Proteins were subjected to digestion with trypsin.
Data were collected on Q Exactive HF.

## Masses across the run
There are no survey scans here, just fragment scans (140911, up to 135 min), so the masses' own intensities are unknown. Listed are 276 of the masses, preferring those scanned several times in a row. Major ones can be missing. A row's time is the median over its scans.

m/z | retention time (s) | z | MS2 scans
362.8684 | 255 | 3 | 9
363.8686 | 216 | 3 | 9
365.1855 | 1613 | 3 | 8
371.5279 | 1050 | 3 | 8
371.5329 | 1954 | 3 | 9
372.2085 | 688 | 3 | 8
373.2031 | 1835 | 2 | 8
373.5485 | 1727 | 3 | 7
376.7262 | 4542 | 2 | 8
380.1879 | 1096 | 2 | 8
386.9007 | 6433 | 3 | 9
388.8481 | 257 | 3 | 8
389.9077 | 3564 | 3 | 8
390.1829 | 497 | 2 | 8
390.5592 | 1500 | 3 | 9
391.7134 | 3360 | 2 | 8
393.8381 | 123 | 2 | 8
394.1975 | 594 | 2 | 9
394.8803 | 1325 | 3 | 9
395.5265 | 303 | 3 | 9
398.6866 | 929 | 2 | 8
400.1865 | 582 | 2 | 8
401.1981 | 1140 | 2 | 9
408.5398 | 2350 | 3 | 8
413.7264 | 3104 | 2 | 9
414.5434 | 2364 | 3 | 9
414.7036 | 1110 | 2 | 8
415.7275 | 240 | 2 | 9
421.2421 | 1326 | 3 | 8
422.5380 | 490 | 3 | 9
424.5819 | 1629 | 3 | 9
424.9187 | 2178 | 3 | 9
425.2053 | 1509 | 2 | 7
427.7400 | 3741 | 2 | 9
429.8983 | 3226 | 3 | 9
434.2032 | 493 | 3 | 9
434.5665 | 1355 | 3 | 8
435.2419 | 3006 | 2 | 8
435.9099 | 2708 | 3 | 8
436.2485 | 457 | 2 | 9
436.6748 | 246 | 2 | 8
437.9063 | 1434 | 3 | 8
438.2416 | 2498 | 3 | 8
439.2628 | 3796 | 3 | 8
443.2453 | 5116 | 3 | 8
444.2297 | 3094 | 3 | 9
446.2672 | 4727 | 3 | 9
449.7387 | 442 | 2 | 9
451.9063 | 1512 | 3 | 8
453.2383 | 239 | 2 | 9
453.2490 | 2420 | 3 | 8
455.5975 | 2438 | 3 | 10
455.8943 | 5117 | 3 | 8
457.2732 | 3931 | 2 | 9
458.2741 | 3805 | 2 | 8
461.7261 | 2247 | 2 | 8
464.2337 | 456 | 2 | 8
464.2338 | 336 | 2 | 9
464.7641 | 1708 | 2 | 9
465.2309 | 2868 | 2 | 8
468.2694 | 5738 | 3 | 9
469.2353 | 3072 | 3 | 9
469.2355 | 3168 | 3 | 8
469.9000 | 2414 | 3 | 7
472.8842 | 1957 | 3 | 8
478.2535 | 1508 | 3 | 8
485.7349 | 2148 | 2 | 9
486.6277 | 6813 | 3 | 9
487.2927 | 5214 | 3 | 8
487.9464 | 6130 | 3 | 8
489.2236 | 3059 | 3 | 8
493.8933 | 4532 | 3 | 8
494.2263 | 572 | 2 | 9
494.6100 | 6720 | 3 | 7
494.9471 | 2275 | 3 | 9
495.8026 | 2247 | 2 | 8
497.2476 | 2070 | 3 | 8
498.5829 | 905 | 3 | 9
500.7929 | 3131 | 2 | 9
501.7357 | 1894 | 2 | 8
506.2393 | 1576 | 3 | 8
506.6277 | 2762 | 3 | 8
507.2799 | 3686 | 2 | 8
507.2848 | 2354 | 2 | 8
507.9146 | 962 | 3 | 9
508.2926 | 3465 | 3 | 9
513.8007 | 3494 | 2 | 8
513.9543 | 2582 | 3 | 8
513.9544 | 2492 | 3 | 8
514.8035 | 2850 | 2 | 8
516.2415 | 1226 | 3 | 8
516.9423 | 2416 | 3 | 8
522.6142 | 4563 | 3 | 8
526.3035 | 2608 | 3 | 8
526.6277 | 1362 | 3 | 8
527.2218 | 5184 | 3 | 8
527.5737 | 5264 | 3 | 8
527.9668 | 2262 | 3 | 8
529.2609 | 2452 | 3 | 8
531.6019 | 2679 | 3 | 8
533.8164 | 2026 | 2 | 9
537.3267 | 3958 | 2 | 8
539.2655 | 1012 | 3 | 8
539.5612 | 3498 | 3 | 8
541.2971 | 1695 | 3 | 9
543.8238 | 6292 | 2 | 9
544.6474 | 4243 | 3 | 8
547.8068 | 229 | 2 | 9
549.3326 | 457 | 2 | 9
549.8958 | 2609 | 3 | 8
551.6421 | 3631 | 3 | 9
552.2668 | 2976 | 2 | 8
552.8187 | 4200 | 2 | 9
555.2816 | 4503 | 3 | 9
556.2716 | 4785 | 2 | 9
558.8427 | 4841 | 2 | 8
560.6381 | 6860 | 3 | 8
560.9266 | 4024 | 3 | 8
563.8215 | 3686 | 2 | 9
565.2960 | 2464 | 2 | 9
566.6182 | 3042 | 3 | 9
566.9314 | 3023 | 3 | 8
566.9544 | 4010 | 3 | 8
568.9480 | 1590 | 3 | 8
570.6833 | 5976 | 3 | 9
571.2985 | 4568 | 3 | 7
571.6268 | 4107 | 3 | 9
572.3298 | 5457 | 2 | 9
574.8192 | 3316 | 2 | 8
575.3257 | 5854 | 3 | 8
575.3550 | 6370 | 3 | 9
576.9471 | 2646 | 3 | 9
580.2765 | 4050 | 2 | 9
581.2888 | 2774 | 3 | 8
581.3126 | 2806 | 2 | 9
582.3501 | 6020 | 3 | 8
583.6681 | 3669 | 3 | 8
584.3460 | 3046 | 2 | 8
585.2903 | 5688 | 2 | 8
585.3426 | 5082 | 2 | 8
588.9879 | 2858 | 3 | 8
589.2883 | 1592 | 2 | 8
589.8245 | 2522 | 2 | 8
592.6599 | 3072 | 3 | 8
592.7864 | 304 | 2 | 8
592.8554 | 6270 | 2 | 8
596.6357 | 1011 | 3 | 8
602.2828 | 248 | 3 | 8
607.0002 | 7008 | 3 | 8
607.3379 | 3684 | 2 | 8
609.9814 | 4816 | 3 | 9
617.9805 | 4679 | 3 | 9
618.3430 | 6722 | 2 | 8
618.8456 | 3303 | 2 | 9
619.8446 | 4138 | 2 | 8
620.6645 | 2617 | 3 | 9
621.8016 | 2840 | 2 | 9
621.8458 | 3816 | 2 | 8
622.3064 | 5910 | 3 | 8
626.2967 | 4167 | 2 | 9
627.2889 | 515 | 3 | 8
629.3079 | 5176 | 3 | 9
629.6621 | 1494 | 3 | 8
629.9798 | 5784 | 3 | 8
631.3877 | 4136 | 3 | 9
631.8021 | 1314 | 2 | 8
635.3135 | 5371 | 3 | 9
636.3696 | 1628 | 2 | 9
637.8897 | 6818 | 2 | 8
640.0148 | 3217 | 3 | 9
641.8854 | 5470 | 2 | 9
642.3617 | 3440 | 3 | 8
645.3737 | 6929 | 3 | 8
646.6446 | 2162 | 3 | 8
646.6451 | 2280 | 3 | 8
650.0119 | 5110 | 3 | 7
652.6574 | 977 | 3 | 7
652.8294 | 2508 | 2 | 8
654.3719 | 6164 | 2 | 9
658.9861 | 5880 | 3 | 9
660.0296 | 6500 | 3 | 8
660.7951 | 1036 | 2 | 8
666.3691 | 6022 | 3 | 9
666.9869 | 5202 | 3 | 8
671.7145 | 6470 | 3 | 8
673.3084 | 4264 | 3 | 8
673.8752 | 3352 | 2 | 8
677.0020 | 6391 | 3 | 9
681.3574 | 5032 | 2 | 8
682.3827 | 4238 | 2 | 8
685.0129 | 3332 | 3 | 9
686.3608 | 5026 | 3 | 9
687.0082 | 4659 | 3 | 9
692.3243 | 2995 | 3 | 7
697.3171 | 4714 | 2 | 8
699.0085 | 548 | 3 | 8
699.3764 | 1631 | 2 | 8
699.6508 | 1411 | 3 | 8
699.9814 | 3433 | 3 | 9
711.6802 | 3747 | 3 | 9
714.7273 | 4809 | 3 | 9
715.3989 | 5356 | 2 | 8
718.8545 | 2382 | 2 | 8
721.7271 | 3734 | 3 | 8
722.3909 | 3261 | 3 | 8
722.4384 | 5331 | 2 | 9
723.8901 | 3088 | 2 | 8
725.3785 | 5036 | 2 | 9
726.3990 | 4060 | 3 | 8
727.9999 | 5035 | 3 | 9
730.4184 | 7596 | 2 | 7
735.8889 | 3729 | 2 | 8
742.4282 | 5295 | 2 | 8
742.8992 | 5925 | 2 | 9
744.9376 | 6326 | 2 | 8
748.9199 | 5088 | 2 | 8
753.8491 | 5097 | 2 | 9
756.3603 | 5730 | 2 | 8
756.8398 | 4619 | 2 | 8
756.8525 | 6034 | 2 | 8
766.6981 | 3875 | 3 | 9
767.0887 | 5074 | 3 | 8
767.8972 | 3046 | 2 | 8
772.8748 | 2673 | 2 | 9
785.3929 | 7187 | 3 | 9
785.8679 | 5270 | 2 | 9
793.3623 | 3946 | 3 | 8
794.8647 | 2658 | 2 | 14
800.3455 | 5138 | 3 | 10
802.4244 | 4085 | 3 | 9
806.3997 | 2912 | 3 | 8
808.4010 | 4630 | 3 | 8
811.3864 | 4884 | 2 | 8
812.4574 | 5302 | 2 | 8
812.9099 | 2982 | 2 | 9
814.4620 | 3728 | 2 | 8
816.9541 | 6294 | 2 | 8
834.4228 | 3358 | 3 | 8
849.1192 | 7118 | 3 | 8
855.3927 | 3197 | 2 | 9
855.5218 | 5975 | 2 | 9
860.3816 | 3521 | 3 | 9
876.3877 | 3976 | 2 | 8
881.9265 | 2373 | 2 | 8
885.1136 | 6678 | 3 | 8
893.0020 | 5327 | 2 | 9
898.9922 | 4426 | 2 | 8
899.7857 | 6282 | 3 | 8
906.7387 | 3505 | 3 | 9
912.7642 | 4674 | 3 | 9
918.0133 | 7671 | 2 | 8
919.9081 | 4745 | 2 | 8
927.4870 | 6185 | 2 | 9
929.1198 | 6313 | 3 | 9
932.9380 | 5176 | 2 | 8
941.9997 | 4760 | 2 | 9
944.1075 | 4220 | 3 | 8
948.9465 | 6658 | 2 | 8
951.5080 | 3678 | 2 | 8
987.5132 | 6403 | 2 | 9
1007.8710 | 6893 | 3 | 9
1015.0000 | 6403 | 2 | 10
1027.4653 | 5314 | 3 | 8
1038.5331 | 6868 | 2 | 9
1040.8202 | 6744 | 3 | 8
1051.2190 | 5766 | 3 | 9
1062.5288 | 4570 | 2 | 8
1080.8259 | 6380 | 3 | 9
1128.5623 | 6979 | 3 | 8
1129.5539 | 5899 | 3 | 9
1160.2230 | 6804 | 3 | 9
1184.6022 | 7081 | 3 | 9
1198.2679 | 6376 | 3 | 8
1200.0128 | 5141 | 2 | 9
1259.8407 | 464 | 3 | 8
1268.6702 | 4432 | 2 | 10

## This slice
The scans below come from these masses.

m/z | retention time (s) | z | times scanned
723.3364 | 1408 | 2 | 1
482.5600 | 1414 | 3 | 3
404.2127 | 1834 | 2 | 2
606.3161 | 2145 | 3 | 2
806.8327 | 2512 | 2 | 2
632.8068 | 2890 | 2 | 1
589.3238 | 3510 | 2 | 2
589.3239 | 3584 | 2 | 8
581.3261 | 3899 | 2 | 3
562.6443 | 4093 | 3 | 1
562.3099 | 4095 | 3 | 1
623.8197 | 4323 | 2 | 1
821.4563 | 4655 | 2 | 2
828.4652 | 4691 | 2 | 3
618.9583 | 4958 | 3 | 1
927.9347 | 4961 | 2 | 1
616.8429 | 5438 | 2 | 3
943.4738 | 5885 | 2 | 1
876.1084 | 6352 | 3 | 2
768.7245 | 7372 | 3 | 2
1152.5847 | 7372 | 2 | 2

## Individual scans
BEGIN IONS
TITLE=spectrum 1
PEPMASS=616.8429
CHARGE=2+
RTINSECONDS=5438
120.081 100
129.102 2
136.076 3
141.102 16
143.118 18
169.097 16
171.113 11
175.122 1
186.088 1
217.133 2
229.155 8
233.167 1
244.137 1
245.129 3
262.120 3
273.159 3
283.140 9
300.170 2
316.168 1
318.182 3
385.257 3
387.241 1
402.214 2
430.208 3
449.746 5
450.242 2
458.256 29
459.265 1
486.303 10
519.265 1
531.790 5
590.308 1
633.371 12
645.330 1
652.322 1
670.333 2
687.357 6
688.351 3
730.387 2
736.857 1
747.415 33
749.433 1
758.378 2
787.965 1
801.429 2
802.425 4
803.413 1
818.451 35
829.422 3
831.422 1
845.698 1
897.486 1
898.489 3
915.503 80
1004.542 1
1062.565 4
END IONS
Identified fragments: y2 at 229.155, y3 at 385.257, y4 at 486.303, y5 at 633.371, y6 at 747.415, y7 at 818.451, y8 at 915.503, y8²⁺ at 458.256, y9 at 1062.565, y9²⁺ at 531.790, b2 at 171.113, b3 at 318.182, y6-NH3 at 730.387, y7-NH3 at 801.429, y8-H2O at 897.486, y8-NH3²⁺ at 449.746, b3-H2O at 300.170, a2 at 143.118, int PA-CO at 141.102, int PA at 169.097, int AN at 186.088, int FP-CO at 217.133, int FP at 245.129, int NF at 262.120, int PAN at 283.140, int FPA at 316.168, int FPAN at 430.208, int NFTR at 519.265, int PANFTR at 687.357, F immonium at 120.081
Sequence: GLFPANFTRPL [0.98]

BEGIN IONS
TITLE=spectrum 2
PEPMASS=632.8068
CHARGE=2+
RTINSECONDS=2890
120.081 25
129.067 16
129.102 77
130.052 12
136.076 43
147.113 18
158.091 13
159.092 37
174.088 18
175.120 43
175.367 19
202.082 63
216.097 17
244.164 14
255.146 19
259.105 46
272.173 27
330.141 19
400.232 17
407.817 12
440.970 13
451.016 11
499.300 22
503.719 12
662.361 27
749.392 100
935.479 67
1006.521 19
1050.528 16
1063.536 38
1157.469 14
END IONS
Identified fragments: y1 at 175.120, y2 at 272.173, y3 at 400.232, y4 at 499.300, y5 at 662.361, y6 at 749.392, y7 at 935.479, y8 at 1006.521, y9 at 1063.536, b2 at 202.082, b3 at 259.105, b4 at 330.141, y1-NH3 at 158.091, y2-NH3 at 255.146, a2 at 174.088, int GA at 129.067, int SGA at 216.097, Y immonium at 136.076, W immonium at 159.092
Sequence: NSGAWSYVQPR [0.99]

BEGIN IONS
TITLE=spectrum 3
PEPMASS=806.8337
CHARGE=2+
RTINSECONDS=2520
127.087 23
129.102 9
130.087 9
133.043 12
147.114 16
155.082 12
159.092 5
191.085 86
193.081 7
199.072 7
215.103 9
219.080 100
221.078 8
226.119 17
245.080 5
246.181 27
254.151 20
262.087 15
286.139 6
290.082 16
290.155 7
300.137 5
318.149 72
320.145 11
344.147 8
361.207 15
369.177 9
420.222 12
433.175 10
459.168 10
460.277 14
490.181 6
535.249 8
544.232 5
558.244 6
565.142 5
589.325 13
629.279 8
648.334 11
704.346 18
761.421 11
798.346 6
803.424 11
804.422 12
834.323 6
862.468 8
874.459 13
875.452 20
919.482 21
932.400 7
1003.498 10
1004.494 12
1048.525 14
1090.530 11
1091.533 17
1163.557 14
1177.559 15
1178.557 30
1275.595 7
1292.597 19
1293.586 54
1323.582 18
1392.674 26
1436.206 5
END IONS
Identified fragments: y4 at 420.222, y5 at 535.249, y6 at 648.334, y7 at 761.421, y8 at 862.468, y9 at 919.482, y10 at 1048.525, y11 at 1163.557, y12 at 1323.582, b2 at 290.082, b4 at 565.142, a1 at 133.043, a2 at 262.087
Sequence: C[Carbamidomethyl]EC[Carbamidomethyl]DEGTILDSTGR [0.99]

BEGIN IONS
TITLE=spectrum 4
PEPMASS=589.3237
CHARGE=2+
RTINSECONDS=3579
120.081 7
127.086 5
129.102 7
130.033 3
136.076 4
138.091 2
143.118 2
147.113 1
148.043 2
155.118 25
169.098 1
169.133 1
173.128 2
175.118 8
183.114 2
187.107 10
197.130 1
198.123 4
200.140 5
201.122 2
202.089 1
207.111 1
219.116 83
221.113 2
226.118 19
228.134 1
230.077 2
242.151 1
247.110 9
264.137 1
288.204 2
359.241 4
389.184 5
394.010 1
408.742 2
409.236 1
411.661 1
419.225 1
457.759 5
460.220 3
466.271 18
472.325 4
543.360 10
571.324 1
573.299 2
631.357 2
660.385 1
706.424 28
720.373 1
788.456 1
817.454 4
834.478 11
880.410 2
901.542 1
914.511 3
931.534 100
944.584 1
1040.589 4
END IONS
Identified fragments: y1 at 175.118, y2 at 288.204, y6 at 706.424, y7 at 834.478, y8 at 931.534, y8²⁺ at 466.271, b2 at 247.110, y7-NH3 at 817.454, y7-H2O²⁺ at 408.742, y7-NH3²⁺ at 409.236, y8-NH3 at 914.511, y8-NH3²⁺ at 457.759, b2-CH4SO at 183.114, a2 at 219.116, int TV-CO at 173.128, int PQ-CO at 198.123, int TV at 201.122, int PQ at 226.118, int FATV at 419.225, F immonium at 120.081
Sequence: M[Oxidation]VPQFATVIR [0.99]

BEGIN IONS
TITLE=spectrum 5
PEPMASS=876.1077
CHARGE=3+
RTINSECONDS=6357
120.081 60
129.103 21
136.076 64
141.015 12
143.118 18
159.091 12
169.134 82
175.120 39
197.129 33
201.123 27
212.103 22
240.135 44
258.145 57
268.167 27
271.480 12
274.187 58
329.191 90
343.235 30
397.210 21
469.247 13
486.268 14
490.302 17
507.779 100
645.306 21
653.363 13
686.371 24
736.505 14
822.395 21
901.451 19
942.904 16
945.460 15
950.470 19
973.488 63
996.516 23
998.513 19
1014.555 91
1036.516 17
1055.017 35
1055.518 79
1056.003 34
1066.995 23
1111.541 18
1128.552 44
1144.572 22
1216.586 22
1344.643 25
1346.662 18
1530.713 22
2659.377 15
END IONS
Identified fragments: y1 at 175.120, y3 at 329.191, y16²⁺ at 901.451, y18²⁺ at 973.488, y19²⁺ at 1055.017, y20²⁺ at 1128.552, b2 at 201.123, b3 at 258.145, b11 at 1111.541, b3-H2O at 240.135, int IEGP at 397.210, F immonium at 120.081, Y immonium at 136.076, y19²⁺ isotope at 1055.518
Sequence: LSGLFYGSTANIVC[Carbamidomethyl]DPGFRIEGPR [0.90]

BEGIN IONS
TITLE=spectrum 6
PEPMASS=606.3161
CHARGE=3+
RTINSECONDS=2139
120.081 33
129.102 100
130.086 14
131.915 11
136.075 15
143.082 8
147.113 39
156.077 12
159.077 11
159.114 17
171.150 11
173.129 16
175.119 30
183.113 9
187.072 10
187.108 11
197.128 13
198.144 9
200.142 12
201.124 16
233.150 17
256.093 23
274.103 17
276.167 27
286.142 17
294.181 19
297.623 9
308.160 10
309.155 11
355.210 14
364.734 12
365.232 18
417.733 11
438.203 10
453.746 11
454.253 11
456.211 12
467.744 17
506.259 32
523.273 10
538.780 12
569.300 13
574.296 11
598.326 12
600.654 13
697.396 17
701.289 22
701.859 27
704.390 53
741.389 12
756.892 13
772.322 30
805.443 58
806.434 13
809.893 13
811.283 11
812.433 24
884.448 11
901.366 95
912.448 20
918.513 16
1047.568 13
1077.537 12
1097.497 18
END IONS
Identified fragments: y1 at 147.113, y2 at 294.181, y6 at 741.389, y7 at 812.433, y10 at 1077.537, y13²⁺ at 701.859, b2 at 200.142, b9²⁺ at 467.744, b11²⁺ at 538.780, b12²⁺ at 574.296, y1-H2O at 129.102, y1-NH3 at 130.086, y4-NH3 at 506.259, y14-H2O²⁺ at 756.892, b2-NH3 at 183.113, int IDG at 286.142, F immonium at 120.081
Sequence: KASQPIDGHAAAFTQFK [0.99]

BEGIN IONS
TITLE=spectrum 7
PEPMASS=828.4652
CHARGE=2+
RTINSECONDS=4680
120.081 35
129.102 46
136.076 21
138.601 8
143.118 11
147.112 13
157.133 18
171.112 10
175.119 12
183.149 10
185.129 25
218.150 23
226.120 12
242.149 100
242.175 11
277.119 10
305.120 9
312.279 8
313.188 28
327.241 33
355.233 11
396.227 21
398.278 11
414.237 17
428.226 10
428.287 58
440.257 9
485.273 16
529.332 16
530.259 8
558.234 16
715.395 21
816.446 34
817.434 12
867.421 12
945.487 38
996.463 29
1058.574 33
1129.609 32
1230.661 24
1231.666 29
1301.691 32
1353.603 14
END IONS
Identified fragments: no assignments
Sequence: no reliable match

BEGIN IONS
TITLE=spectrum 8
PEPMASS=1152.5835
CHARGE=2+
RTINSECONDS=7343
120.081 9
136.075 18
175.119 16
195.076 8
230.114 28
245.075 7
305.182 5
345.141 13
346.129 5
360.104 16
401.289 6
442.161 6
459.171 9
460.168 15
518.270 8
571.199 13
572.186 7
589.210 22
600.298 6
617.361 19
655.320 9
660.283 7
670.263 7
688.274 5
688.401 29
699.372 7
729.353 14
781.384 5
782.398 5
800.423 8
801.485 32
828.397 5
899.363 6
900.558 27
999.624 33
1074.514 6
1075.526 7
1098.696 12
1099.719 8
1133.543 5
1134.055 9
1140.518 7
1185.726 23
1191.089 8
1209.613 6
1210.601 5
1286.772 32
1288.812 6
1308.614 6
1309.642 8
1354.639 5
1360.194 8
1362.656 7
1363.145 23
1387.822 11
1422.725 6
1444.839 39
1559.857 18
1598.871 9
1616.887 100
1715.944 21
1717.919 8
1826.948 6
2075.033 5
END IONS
Identified fragments: y1 at 175.119, y3 at 401.289, y5 at 617.361, y6 at 688.401, y7 at 801.485, y8 at 900.558, y9 at 999.624, y10 at 1098.696, y11 at 1185.726, y12 at 1286.772, y13 at 1387.822, y14 at 1444.839, y15 at 1559.857, y16 at 1616.887, y17 at 1715.944, y20 at 2075.033, b2 at 230.114, b3 at 345.141, b4 at 460.168, b5 at 589.210, b6 at 688.274, y16-H2O at 1598.871, y16-NH3²⁺ at 800.423, b4-H2O at 442.161, b5-H2O at 571.199, b5-NH3 at 572.186, b6-H2O at 670.263, a6 at 660.283, int DE at 245.075, int DDE at 360.104, int DDEV at 459.171
Sequence: TQDDEVGDGTTSVVVLASELLR [0.99]

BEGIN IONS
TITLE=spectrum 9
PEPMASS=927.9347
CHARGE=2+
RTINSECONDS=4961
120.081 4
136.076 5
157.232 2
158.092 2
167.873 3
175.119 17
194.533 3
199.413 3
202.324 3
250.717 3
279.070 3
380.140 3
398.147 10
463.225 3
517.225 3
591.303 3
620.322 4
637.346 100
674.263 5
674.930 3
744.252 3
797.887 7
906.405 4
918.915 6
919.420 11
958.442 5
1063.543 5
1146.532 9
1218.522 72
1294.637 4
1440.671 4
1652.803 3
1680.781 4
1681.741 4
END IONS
Identified fragments: y1 at 175.119, y5 at 637.346, y10²⁺ at 591.303, y13²⁺ at 797.887, b3 at 398.147, b5 at 674.263, b10 at 1218.522, b14 at 1680.781, y1-NH3 at 158.092, y5-NH3 at 620.322, y9-NH3 at 1063.543, y12-NH3 at 1440.671, b3-H2O at 380.140, precursor-H2O²⁺ at 918.915, precursor-NH3²⁺ at 919.420, F immonium at 120.081
Sequence: MEHFETATRDPAFFR [0.85]

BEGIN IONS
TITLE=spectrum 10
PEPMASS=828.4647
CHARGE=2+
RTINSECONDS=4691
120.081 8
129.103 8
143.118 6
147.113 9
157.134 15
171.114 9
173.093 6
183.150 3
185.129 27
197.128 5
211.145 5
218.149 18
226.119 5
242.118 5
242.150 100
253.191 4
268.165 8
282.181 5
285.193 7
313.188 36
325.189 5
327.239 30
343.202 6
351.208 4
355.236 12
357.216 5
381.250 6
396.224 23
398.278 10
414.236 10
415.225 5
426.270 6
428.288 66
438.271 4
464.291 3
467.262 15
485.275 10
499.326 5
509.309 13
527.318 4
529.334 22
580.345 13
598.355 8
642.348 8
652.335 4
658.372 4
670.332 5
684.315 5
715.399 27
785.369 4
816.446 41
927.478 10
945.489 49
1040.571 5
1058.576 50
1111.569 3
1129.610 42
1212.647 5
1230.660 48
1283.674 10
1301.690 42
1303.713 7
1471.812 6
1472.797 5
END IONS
Identified fragments: no assignments
Sequence: not identified

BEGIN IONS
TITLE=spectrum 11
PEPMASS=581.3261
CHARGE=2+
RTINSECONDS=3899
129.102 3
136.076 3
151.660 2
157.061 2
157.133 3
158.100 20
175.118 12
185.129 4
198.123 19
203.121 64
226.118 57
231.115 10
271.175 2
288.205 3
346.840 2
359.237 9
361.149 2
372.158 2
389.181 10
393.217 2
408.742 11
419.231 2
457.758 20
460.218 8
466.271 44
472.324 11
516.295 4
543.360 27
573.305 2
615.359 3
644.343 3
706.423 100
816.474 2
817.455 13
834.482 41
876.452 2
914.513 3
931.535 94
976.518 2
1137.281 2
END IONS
Relative to scan 4, this peptide measures about 16.00 Da lighter. Recurring here: scan 4's y1, y2, y6, y7, y8 and y8²⁺. Shifted by that mass: that scan's b2 to 231.115.
Identified fragments: y1 at 175.118, y2 at 288.205, y6 at 706.423, y7 at 834.482, y8 at 931.535, y8²⁺ at 466.271, b2 at 231.115, y2-NH3 at 271.175, y7-H2O at 816.474, y7-NH3 at 817.455, y7-H2O²⁺ at 408.742, y8-NH3 at 914.513, y8-NH3²⁺ at 457.758, a2 at 203.121, int PQ-CO at 198.123, int PQ at 226.118, int FATV at 419.231, int PQFATV at 644.343
Sequence: MVPQFATVIR [0.99]

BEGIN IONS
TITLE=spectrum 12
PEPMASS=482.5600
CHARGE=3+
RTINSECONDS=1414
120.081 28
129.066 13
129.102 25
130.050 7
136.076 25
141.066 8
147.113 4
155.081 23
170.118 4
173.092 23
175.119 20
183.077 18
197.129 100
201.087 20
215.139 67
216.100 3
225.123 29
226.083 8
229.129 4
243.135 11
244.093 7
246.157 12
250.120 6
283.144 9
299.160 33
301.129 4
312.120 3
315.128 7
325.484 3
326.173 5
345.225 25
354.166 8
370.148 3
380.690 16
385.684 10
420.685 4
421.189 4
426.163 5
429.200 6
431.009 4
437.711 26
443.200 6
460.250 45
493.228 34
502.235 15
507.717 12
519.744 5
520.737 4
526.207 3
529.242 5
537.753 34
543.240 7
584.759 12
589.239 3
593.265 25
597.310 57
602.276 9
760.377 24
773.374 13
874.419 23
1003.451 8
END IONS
Identified fragments: y1 at 175.119, y2 at 246.157, y3 at 345.225, y4 at 460.250, y5 at 597.310, y5²⁺ at 299.160, y6 at 760.377, y6²⁺ at 380.690, y7 at 874.419, y7²⁺ at 437.711, y8 at 1003.451, y8²⁺ at 502.235, y9²⁺ at 537.753, y10²⁺ at 602.276, b2 at 243.135, y2-NH3 at 229.129, y7-NH3²⁺ at 429.200, y8-H2O²⁺ at 493.228, y9-NH3²⁺ at 529.242, y10-H2O²⁺ at 593.265, b2-H2O at 225.123, b3-H2O at 354.166, a2 at 215.139, int EA-CO at 173.092, int EA-H2O at 183.077, int EA at 201.087, int EN-CO at 216.100, int EN-H2O at 226.083, int EN at 244.093, int YH at 301.129, int AEN at 315.128, Y immonium at 136.076
Sequence: ELEAENYHDVAR [0.99]

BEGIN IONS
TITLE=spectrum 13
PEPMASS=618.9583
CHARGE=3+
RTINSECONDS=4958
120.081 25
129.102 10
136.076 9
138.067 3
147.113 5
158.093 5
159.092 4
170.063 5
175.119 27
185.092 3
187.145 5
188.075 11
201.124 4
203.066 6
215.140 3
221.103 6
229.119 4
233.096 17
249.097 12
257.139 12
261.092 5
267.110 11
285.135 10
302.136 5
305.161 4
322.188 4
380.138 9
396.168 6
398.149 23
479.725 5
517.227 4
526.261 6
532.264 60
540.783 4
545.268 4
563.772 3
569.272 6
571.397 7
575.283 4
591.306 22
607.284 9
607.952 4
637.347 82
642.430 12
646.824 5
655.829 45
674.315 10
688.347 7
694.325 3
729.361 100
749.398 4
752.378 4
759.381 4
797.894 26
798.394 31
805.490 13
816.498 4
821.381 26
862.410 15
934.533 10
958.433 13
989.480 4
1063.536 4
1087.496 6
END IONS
Same neutral mass as scan 9, in a different charge state and at about the same time. Shared peaks include that scan's b3, y1, y5, y10²⁺ and y13²⁺.
Identified fragments: y1 at 175.119, y2 at 322.188, y5 at 637.347, y6 at 752.378, y9²⁺ at 540.783, y10²⁺ at 591.306, y11²⁺ at 655.829, y12²⁺ at 729.361, y13²⁺ at 797.894, y14²⁺ at 862.410, b2 at 261.092, b3 at 398.149, y1-NH3 at 158.093, y2-NH3 at 305.161, y9-NH3 at 1063.536, y9-NH3²⁺ at 532.264, y11-H2O²⁺ at 646.824, b3-H2O at 380.138, a2 at 233.096, int EH-H2O at 249.097, int HF-CO at 257.139, int EH at 267.110, int HF at 285.135, int ETA at 302.136, F immonium at 120.081, y13²⁺ isotope at 798.394
Sequence: MEHFETATRDPAFFR [0.99]

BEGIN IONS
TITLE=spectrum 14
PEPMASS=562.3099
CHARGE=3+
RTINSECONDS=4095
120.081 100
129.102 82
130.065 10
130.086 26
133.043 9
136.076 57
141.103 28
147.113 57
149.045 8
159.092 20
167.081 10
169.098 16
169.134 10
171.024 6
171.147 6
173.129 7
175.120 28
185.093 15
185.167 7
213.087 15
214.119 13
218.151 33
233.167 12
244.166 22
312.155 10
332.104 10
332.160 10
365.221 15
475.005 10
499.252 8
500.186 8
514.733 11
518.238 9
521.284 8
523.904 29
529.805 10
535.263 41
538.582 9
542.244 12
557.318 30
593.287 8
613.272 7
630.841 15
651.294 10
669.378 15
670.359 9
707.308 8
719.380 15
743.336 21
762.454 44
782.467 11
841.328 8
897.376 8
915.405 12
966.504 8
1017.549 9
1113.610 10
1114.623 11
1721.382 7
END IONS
Identified fragments: y1 at 175.120, y5 at 669.378, y6 at 782.467, y9 at 1113.610, y9²⁺ at 557.318, y10²⁺ at 630.841, b2 at 213.087, b3 at 312.155, a2 at 185.093, int FPS at 332.160, F immonium at 120.081, y9 isotope at 1114.623
Sequence: DPVLFPSFIHTQKR [0.85]

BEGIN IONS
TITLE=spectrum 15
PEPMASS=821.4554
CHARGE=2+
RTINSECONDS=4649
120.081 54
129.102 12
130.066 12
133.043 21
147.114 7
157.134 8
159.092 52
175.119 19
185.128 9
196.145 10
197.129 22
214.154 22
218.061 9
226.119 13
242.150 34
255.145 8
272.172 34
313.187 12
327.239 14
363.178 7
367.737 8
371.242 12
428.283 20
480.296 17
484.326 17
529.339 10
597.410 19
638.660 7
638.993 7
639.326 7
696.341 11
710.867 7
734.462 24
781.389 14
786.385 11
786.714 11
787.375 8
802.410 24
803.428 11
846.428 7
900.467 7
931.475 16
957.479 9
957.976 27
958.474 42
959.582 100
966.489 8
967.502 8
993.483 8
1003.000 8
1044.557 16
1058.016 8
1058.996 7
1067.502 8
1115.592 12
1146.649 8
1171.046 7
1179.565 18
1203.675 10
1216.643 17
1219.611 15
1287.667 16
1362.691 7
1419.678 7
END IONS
Identified fragments: y1 at 147.114, y4 at 428.283, y5 at 529.339, y9 at 931.475, y10 at 1044.557, y11 at 1115.592, y12 at 1216.643, y13 at 1287.667, b2 at 185.128, b3 at 242.150, y1-H2O at 129.102, a2 at 157.134, a3 at 214.154
Sequence: IAGLATALETGDTPIAK [0.99]

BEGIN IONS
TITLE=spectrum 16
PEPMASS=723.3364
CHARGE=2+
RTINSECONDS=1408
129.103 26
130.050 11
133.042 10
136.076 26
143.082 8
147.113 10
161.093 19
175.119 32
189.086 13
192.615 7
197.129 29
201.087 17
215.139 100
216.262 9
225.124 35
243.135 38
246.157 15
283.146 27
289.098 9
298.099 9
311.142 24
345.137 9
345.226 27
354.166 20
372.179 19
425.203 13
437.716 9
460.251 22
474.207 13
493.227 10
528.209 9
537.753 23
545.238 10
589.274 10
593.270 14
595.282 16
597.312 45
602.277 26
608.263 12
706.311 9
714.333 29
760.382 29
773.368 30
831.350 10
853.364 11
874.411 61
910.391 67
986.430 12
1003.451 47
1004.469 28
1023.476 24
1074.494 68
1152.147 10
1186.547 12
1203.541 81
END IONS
Same neutral mass as scan 12, in a different charge state and at about the same time. The peaks in common include that scan's y4, y5, y6, y7, y7²⁺, y8, y9²⁺ and y10²⁺.
Identified fragments: y1 at 175.119, y2 at 246.157, y3 at 345.226, y4 at 460.251, y5 at 597.312, y6 at 760.382, y7 at 874.411, y7²⁺ at 437.716, y8 at 1003.451, y9 at 1074.494, y9²⁺ at 537.753, y10 at 1203.541, y10²⁺ at 602.277, b2 at 243.135, b3 at 372.179, b8 at 986.430, y8-H2O²⁺ at 493.227, y10-H2O²⁺ at 593.270, b2-H2O at 225.124, b3-H2O at 354.166, b4-H2O at 425.203, b7-H2O at 831.350, a2 at 215.139, precursor-H2O²⁺ at 714.333, int EA at 201.087, Y immonium at 136.076
Sequence: ELEAENYHDVAR [0.99]

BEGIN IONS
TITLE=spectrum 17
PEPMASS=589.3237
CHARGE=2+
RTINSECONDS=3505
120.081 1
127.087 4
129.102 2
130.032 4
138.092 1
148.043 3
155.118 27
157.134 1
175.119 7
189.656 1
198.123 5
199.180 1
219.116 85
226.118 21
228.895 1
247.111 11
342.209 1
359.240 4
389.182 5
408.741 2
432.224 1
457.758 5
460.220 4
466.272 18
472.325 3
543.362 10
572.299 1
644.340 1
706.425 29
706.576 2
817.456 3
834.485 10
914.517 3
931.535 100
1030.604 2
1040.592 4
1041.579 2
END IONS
Same precursor as scan 4. The peaks in common include that scan's b2, y1, y6, y7, y8 and y8²⁺.
Identified fragments: y1 at 175.119, y6 at 706.425, y7 at 834.485, y8 at 931.535, y8²⁺ at 466.272, y9 at 1030.604, b2 at 247.111, y7-NH3 at 817.456, y7-H2O²⁺ at 408.741, y8-NH3 at 914.517, y8-NH3²⁺ at 457.758, a2 at 219.116, int PQ-CO at 198.123, int PQ at 226.118, int PQFATV at 644.340, F immonium at 120.081
Sequence: M[Oxidation]VPQFATVIR [0.99]

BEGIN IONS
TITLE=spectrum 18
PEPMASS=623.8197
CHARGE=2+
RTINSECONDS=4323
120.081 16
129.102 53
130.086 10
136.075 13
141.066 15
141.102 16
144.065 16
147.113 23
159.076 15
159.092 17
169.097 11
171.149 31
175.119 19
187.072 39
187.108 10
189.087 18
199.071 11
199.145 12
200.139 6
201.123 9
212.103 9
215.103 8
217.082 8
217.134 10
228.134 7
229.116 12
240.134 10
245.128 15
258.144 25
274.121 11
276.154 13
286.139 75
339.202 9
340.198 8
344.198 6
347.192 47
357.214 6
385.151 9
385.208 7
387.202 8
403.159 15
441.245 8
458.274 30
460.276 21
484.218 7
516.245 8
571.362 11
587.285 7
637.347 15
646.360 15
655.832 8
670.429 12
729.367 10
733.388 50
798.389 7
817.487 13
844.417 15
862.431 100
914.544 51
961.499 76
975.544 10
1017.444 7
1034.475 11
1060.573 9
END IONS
Identified fragments: y1 at 147.113, y2 at 276.154, y3 at 347.192, y4 at 460.276, y5 at 646.360, y6 at 733.388, y7 at 862.431, y8 at 961.499, y9 at 1060.573, b2 at 187.072, b3 at 286.139, b4 at 385.208, y1-H2O at 129.102, y1-NH3 at 130.086, y7-H2O at 844.417, a2 at 159.076, a3 at 258.144, a4 at 357.214, int VV-CO at 171.149, int DV-CO at 187.108, int ES-CO at 189.087, int ES-H2O at 199.071, int VV at 199.145, int VE-CO at 201.123, int DV at 215.103, int ES at 217.082, int VE at 229.116, int SW at 274.121, int ESW-H2O at 385.151, int SWI at 387.202, int ESW at 403.159, int ESWI at 516.245, W immonium at 159.092
Sequence: ADVVESWIAEK [0.99]

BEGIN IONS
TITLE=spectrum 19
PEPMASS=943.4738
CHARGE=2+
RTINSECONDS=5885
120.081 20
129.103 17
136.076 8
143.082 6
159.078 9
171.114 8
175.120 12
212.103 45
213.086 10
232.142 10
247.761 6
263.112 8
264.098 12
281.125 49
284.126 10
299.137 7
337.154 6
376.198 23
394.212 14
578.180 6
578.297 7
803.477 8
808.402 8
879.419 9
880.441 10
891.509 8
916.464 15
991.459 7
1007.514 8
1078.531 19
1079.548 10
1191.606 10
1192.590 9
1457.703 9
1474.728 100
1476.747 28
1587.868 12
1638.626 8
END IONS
Identified fragments: y1 at 175.120, y2 at 232.142, y8 at 808.402, y9 at 879.419, y12 at 1191.606, y15 at 1474.728, b2 at 212.103, b3 at 299.137, b10 at 1007.514, b11 at 1078.531, y15-NH3 at 1457.703, b3-H2O at 281.125, b4-H2O at 394.212, int PD at 213.086, int PDA at 284.126, F immonium at 120.081
Sequence: NPSLPDALAQAGFISGDGR [0.90]

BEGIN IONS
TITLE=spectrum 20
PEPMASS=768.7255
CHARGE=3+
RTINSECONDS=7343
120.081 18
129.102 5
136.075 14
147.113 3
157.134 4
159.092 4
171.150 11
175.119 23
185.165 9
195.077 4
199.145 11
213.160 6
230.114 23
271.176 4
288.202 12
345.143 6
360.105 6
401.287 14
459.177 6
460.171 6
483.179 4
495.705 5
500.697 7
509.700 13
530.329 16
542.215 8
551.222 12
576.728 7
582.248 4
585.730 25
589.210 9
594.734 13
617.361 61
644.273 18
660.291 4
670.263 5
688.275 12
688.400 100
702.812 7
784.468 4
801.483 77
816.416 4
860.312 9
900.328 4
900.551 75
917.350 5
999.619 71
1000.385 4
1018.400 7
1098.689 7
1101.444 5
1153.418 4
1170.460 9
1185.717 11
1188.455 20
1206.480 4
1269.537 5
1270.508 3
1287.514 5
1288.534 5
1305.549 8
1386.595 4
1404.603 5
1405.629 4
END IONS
The same neutral mass as scan 8, at another charge and at about the same time. The peaks in common include that scan's y3, y5, y6, y7, y8, y9, y10 and y11.
Identified fragments: y1 at 175.119, y2 at 288.202, y3 at 401.287, y4 at 530.329, y5 at 617.361, y6 at 688.400, y7 at 801.483, y8 at 900.551, y9 at 999.619, y10 at 1098.689, y11 at 1185.717, b2 at 230.114, b3 at 345.143, b4 at 460.171, b5 at 589.210, b6 at 688.275, b9 at 917.350, b10 at 1018.400, b12 at 1206.480, b13 at 1305.549, b14 at 1404.603, y2-NH3 at 271.176, b6-H2O at 670.263, b9-NH3 at 900.328, b10-H2O at 1000.385, b12-H2O at 1188.455, b14-H2O at 1386.595, int VV-CO at 171.150, int VL-CO at 185.165, int VV at 199.145, int VL at 213.160, int DDE at 360.105
Sequence: TQDDEVGDGTTSVVVLASELLR [0.99]

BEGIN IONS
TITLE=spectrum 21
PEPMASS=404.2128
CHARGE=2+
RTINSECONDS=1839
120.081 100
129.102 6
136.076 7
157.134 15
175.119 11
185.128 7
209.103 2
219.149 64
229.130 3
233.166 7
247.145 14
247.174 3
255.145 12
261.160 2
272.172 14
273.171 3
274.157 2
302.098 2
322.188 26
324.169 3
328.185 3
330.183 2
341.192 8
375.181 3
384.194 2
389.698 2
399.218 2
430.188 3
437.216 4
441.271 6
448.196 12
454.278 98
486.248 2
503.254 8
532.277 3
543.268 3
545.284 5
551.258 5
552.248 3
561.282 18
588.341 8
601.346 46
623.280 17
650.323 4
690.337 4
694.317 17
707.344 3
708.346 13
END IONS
Identified fragments: no assignments
Sequence: unknown

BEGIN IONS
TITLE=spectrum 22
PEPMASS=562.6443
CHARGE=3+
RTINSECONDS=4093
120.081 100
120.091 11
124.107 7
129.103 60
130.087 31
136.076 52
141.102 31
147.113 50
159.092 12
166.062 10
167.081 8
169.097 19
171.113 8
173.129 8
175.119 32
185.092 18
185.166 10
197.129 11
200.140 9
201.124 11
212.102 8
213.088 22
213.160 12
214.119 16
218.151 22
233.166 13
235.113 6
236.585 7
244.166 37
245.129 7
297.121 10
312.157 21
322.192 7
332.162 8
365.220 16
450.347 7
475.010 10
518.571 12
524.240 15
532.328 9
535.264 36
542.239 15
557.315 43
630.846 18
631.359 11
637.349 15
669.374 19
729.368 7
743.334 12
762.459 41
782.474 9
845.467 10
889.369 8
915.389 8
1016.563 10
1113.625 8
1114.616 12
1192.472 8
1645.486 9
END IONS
Identified fragments: y1 at 175.119, y4 at 532.328, y5 at 669.374, y6 at 782.474, y9 at 1113.625, y9²⁺ at 557.315, y10²⁺ at 630.846, b2 at 213.088, b3 at 312.157, b9 at 1016.563, a2 at 185.092, int FPS at 332.162, F immonium at 120.081
Sequence: DPVLFPSFIHTQKR via the M+1 peak [0.99]

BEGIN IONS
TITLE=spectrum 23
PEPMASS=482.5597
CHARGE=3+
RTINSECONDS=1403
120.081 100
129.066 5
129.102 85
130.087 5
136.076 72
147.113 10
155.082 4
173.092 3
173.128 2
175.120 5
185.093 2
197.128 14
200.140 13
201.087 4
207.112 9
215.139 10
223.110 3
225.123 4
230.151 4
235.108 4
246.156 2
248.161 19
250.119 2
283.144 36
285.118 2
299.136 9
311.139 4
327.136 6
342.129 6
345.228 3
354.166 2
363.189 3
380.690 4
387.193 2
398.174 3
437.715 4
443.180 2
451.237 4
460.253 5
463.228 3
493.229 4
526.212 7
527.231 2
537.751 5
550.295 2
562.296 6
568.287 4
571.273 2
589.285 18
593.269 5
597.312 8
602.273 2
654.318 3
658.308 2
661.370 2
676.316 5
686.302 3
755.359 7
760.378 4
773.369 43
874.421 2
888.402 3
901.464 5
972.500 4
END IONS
Same precursor as scan 12 and at about the same time. The peaks in common include that scan's y4, y5, y6, y6²⁺, y7, y7²⁺, y9²⁺ and y10²⁺.
Identified fragments: y1 at 175.120, y2 at 246.156, y3 at 345.228, y4 at 460.253, y5 at 597.312, y6 at 760.378, y6²⁺ at 380.690, y7 at 874.421, y7²⁺ at 437.715, y9²⁺ at 537.751, y10²⁺ at 602.273, b6 at 686.302, y8-H2O²⁺ at 493.229, y10-H2O²⁺ at 593.269, b2-H2O at 225.123, b3-H2O at 354.166, a2 at 215.139, a6 at 658.308, Y immonium at 136.076
Sequence: ELEAENYHDVAR [0.99]

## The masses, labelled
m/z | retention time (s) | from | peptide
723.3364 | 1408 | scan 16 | ELEAENYHDVAR
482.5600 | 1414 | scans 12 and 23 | ELEAENYHDVAR
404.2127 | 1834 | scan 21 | no label
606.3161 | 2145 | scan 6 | KASQPIDGHAAAFTQFK
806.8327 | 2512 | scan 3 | C[Carbamidomethyl]EC[Carbamidomethyl]DEGTILDSTGR
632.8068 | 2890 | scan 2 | NSGAWSYVQPR
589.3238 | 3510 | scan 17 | M[Oxidation]VPQFATVIR
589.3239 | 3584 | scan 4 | M[Oxidation]VPQFATVIR
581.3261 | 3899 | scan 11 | MVPQFATVIR
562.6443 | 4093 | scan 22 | DPVLFPSFIHTQKR via the M+1 peak
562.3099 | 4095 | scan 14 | DPVLFPSFIHTQKR
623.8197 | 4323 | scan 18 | ADVVESWIAEK
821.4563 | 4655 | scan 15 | IAGLATALETGDTPIAK
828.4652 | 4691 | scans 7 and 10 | no label
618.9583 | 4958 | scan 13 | MEHFETATRDPAFFR
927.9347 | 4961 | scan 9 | MEHFETATRDPAFFR
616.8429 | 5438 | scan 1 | GLFPANFTRPL
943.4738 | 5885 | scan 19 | NPSLPDALAQAGFISGDGR
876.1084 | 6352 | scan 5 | LSGLFYGSTANIVC[Carbamidomethyl]DPGFRIEGPR
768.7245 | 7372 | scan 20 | TQDDEVGDGTTSVVVLASELLR
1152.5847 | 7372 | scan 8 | TQDDEVGDGTTSVVVLASELLR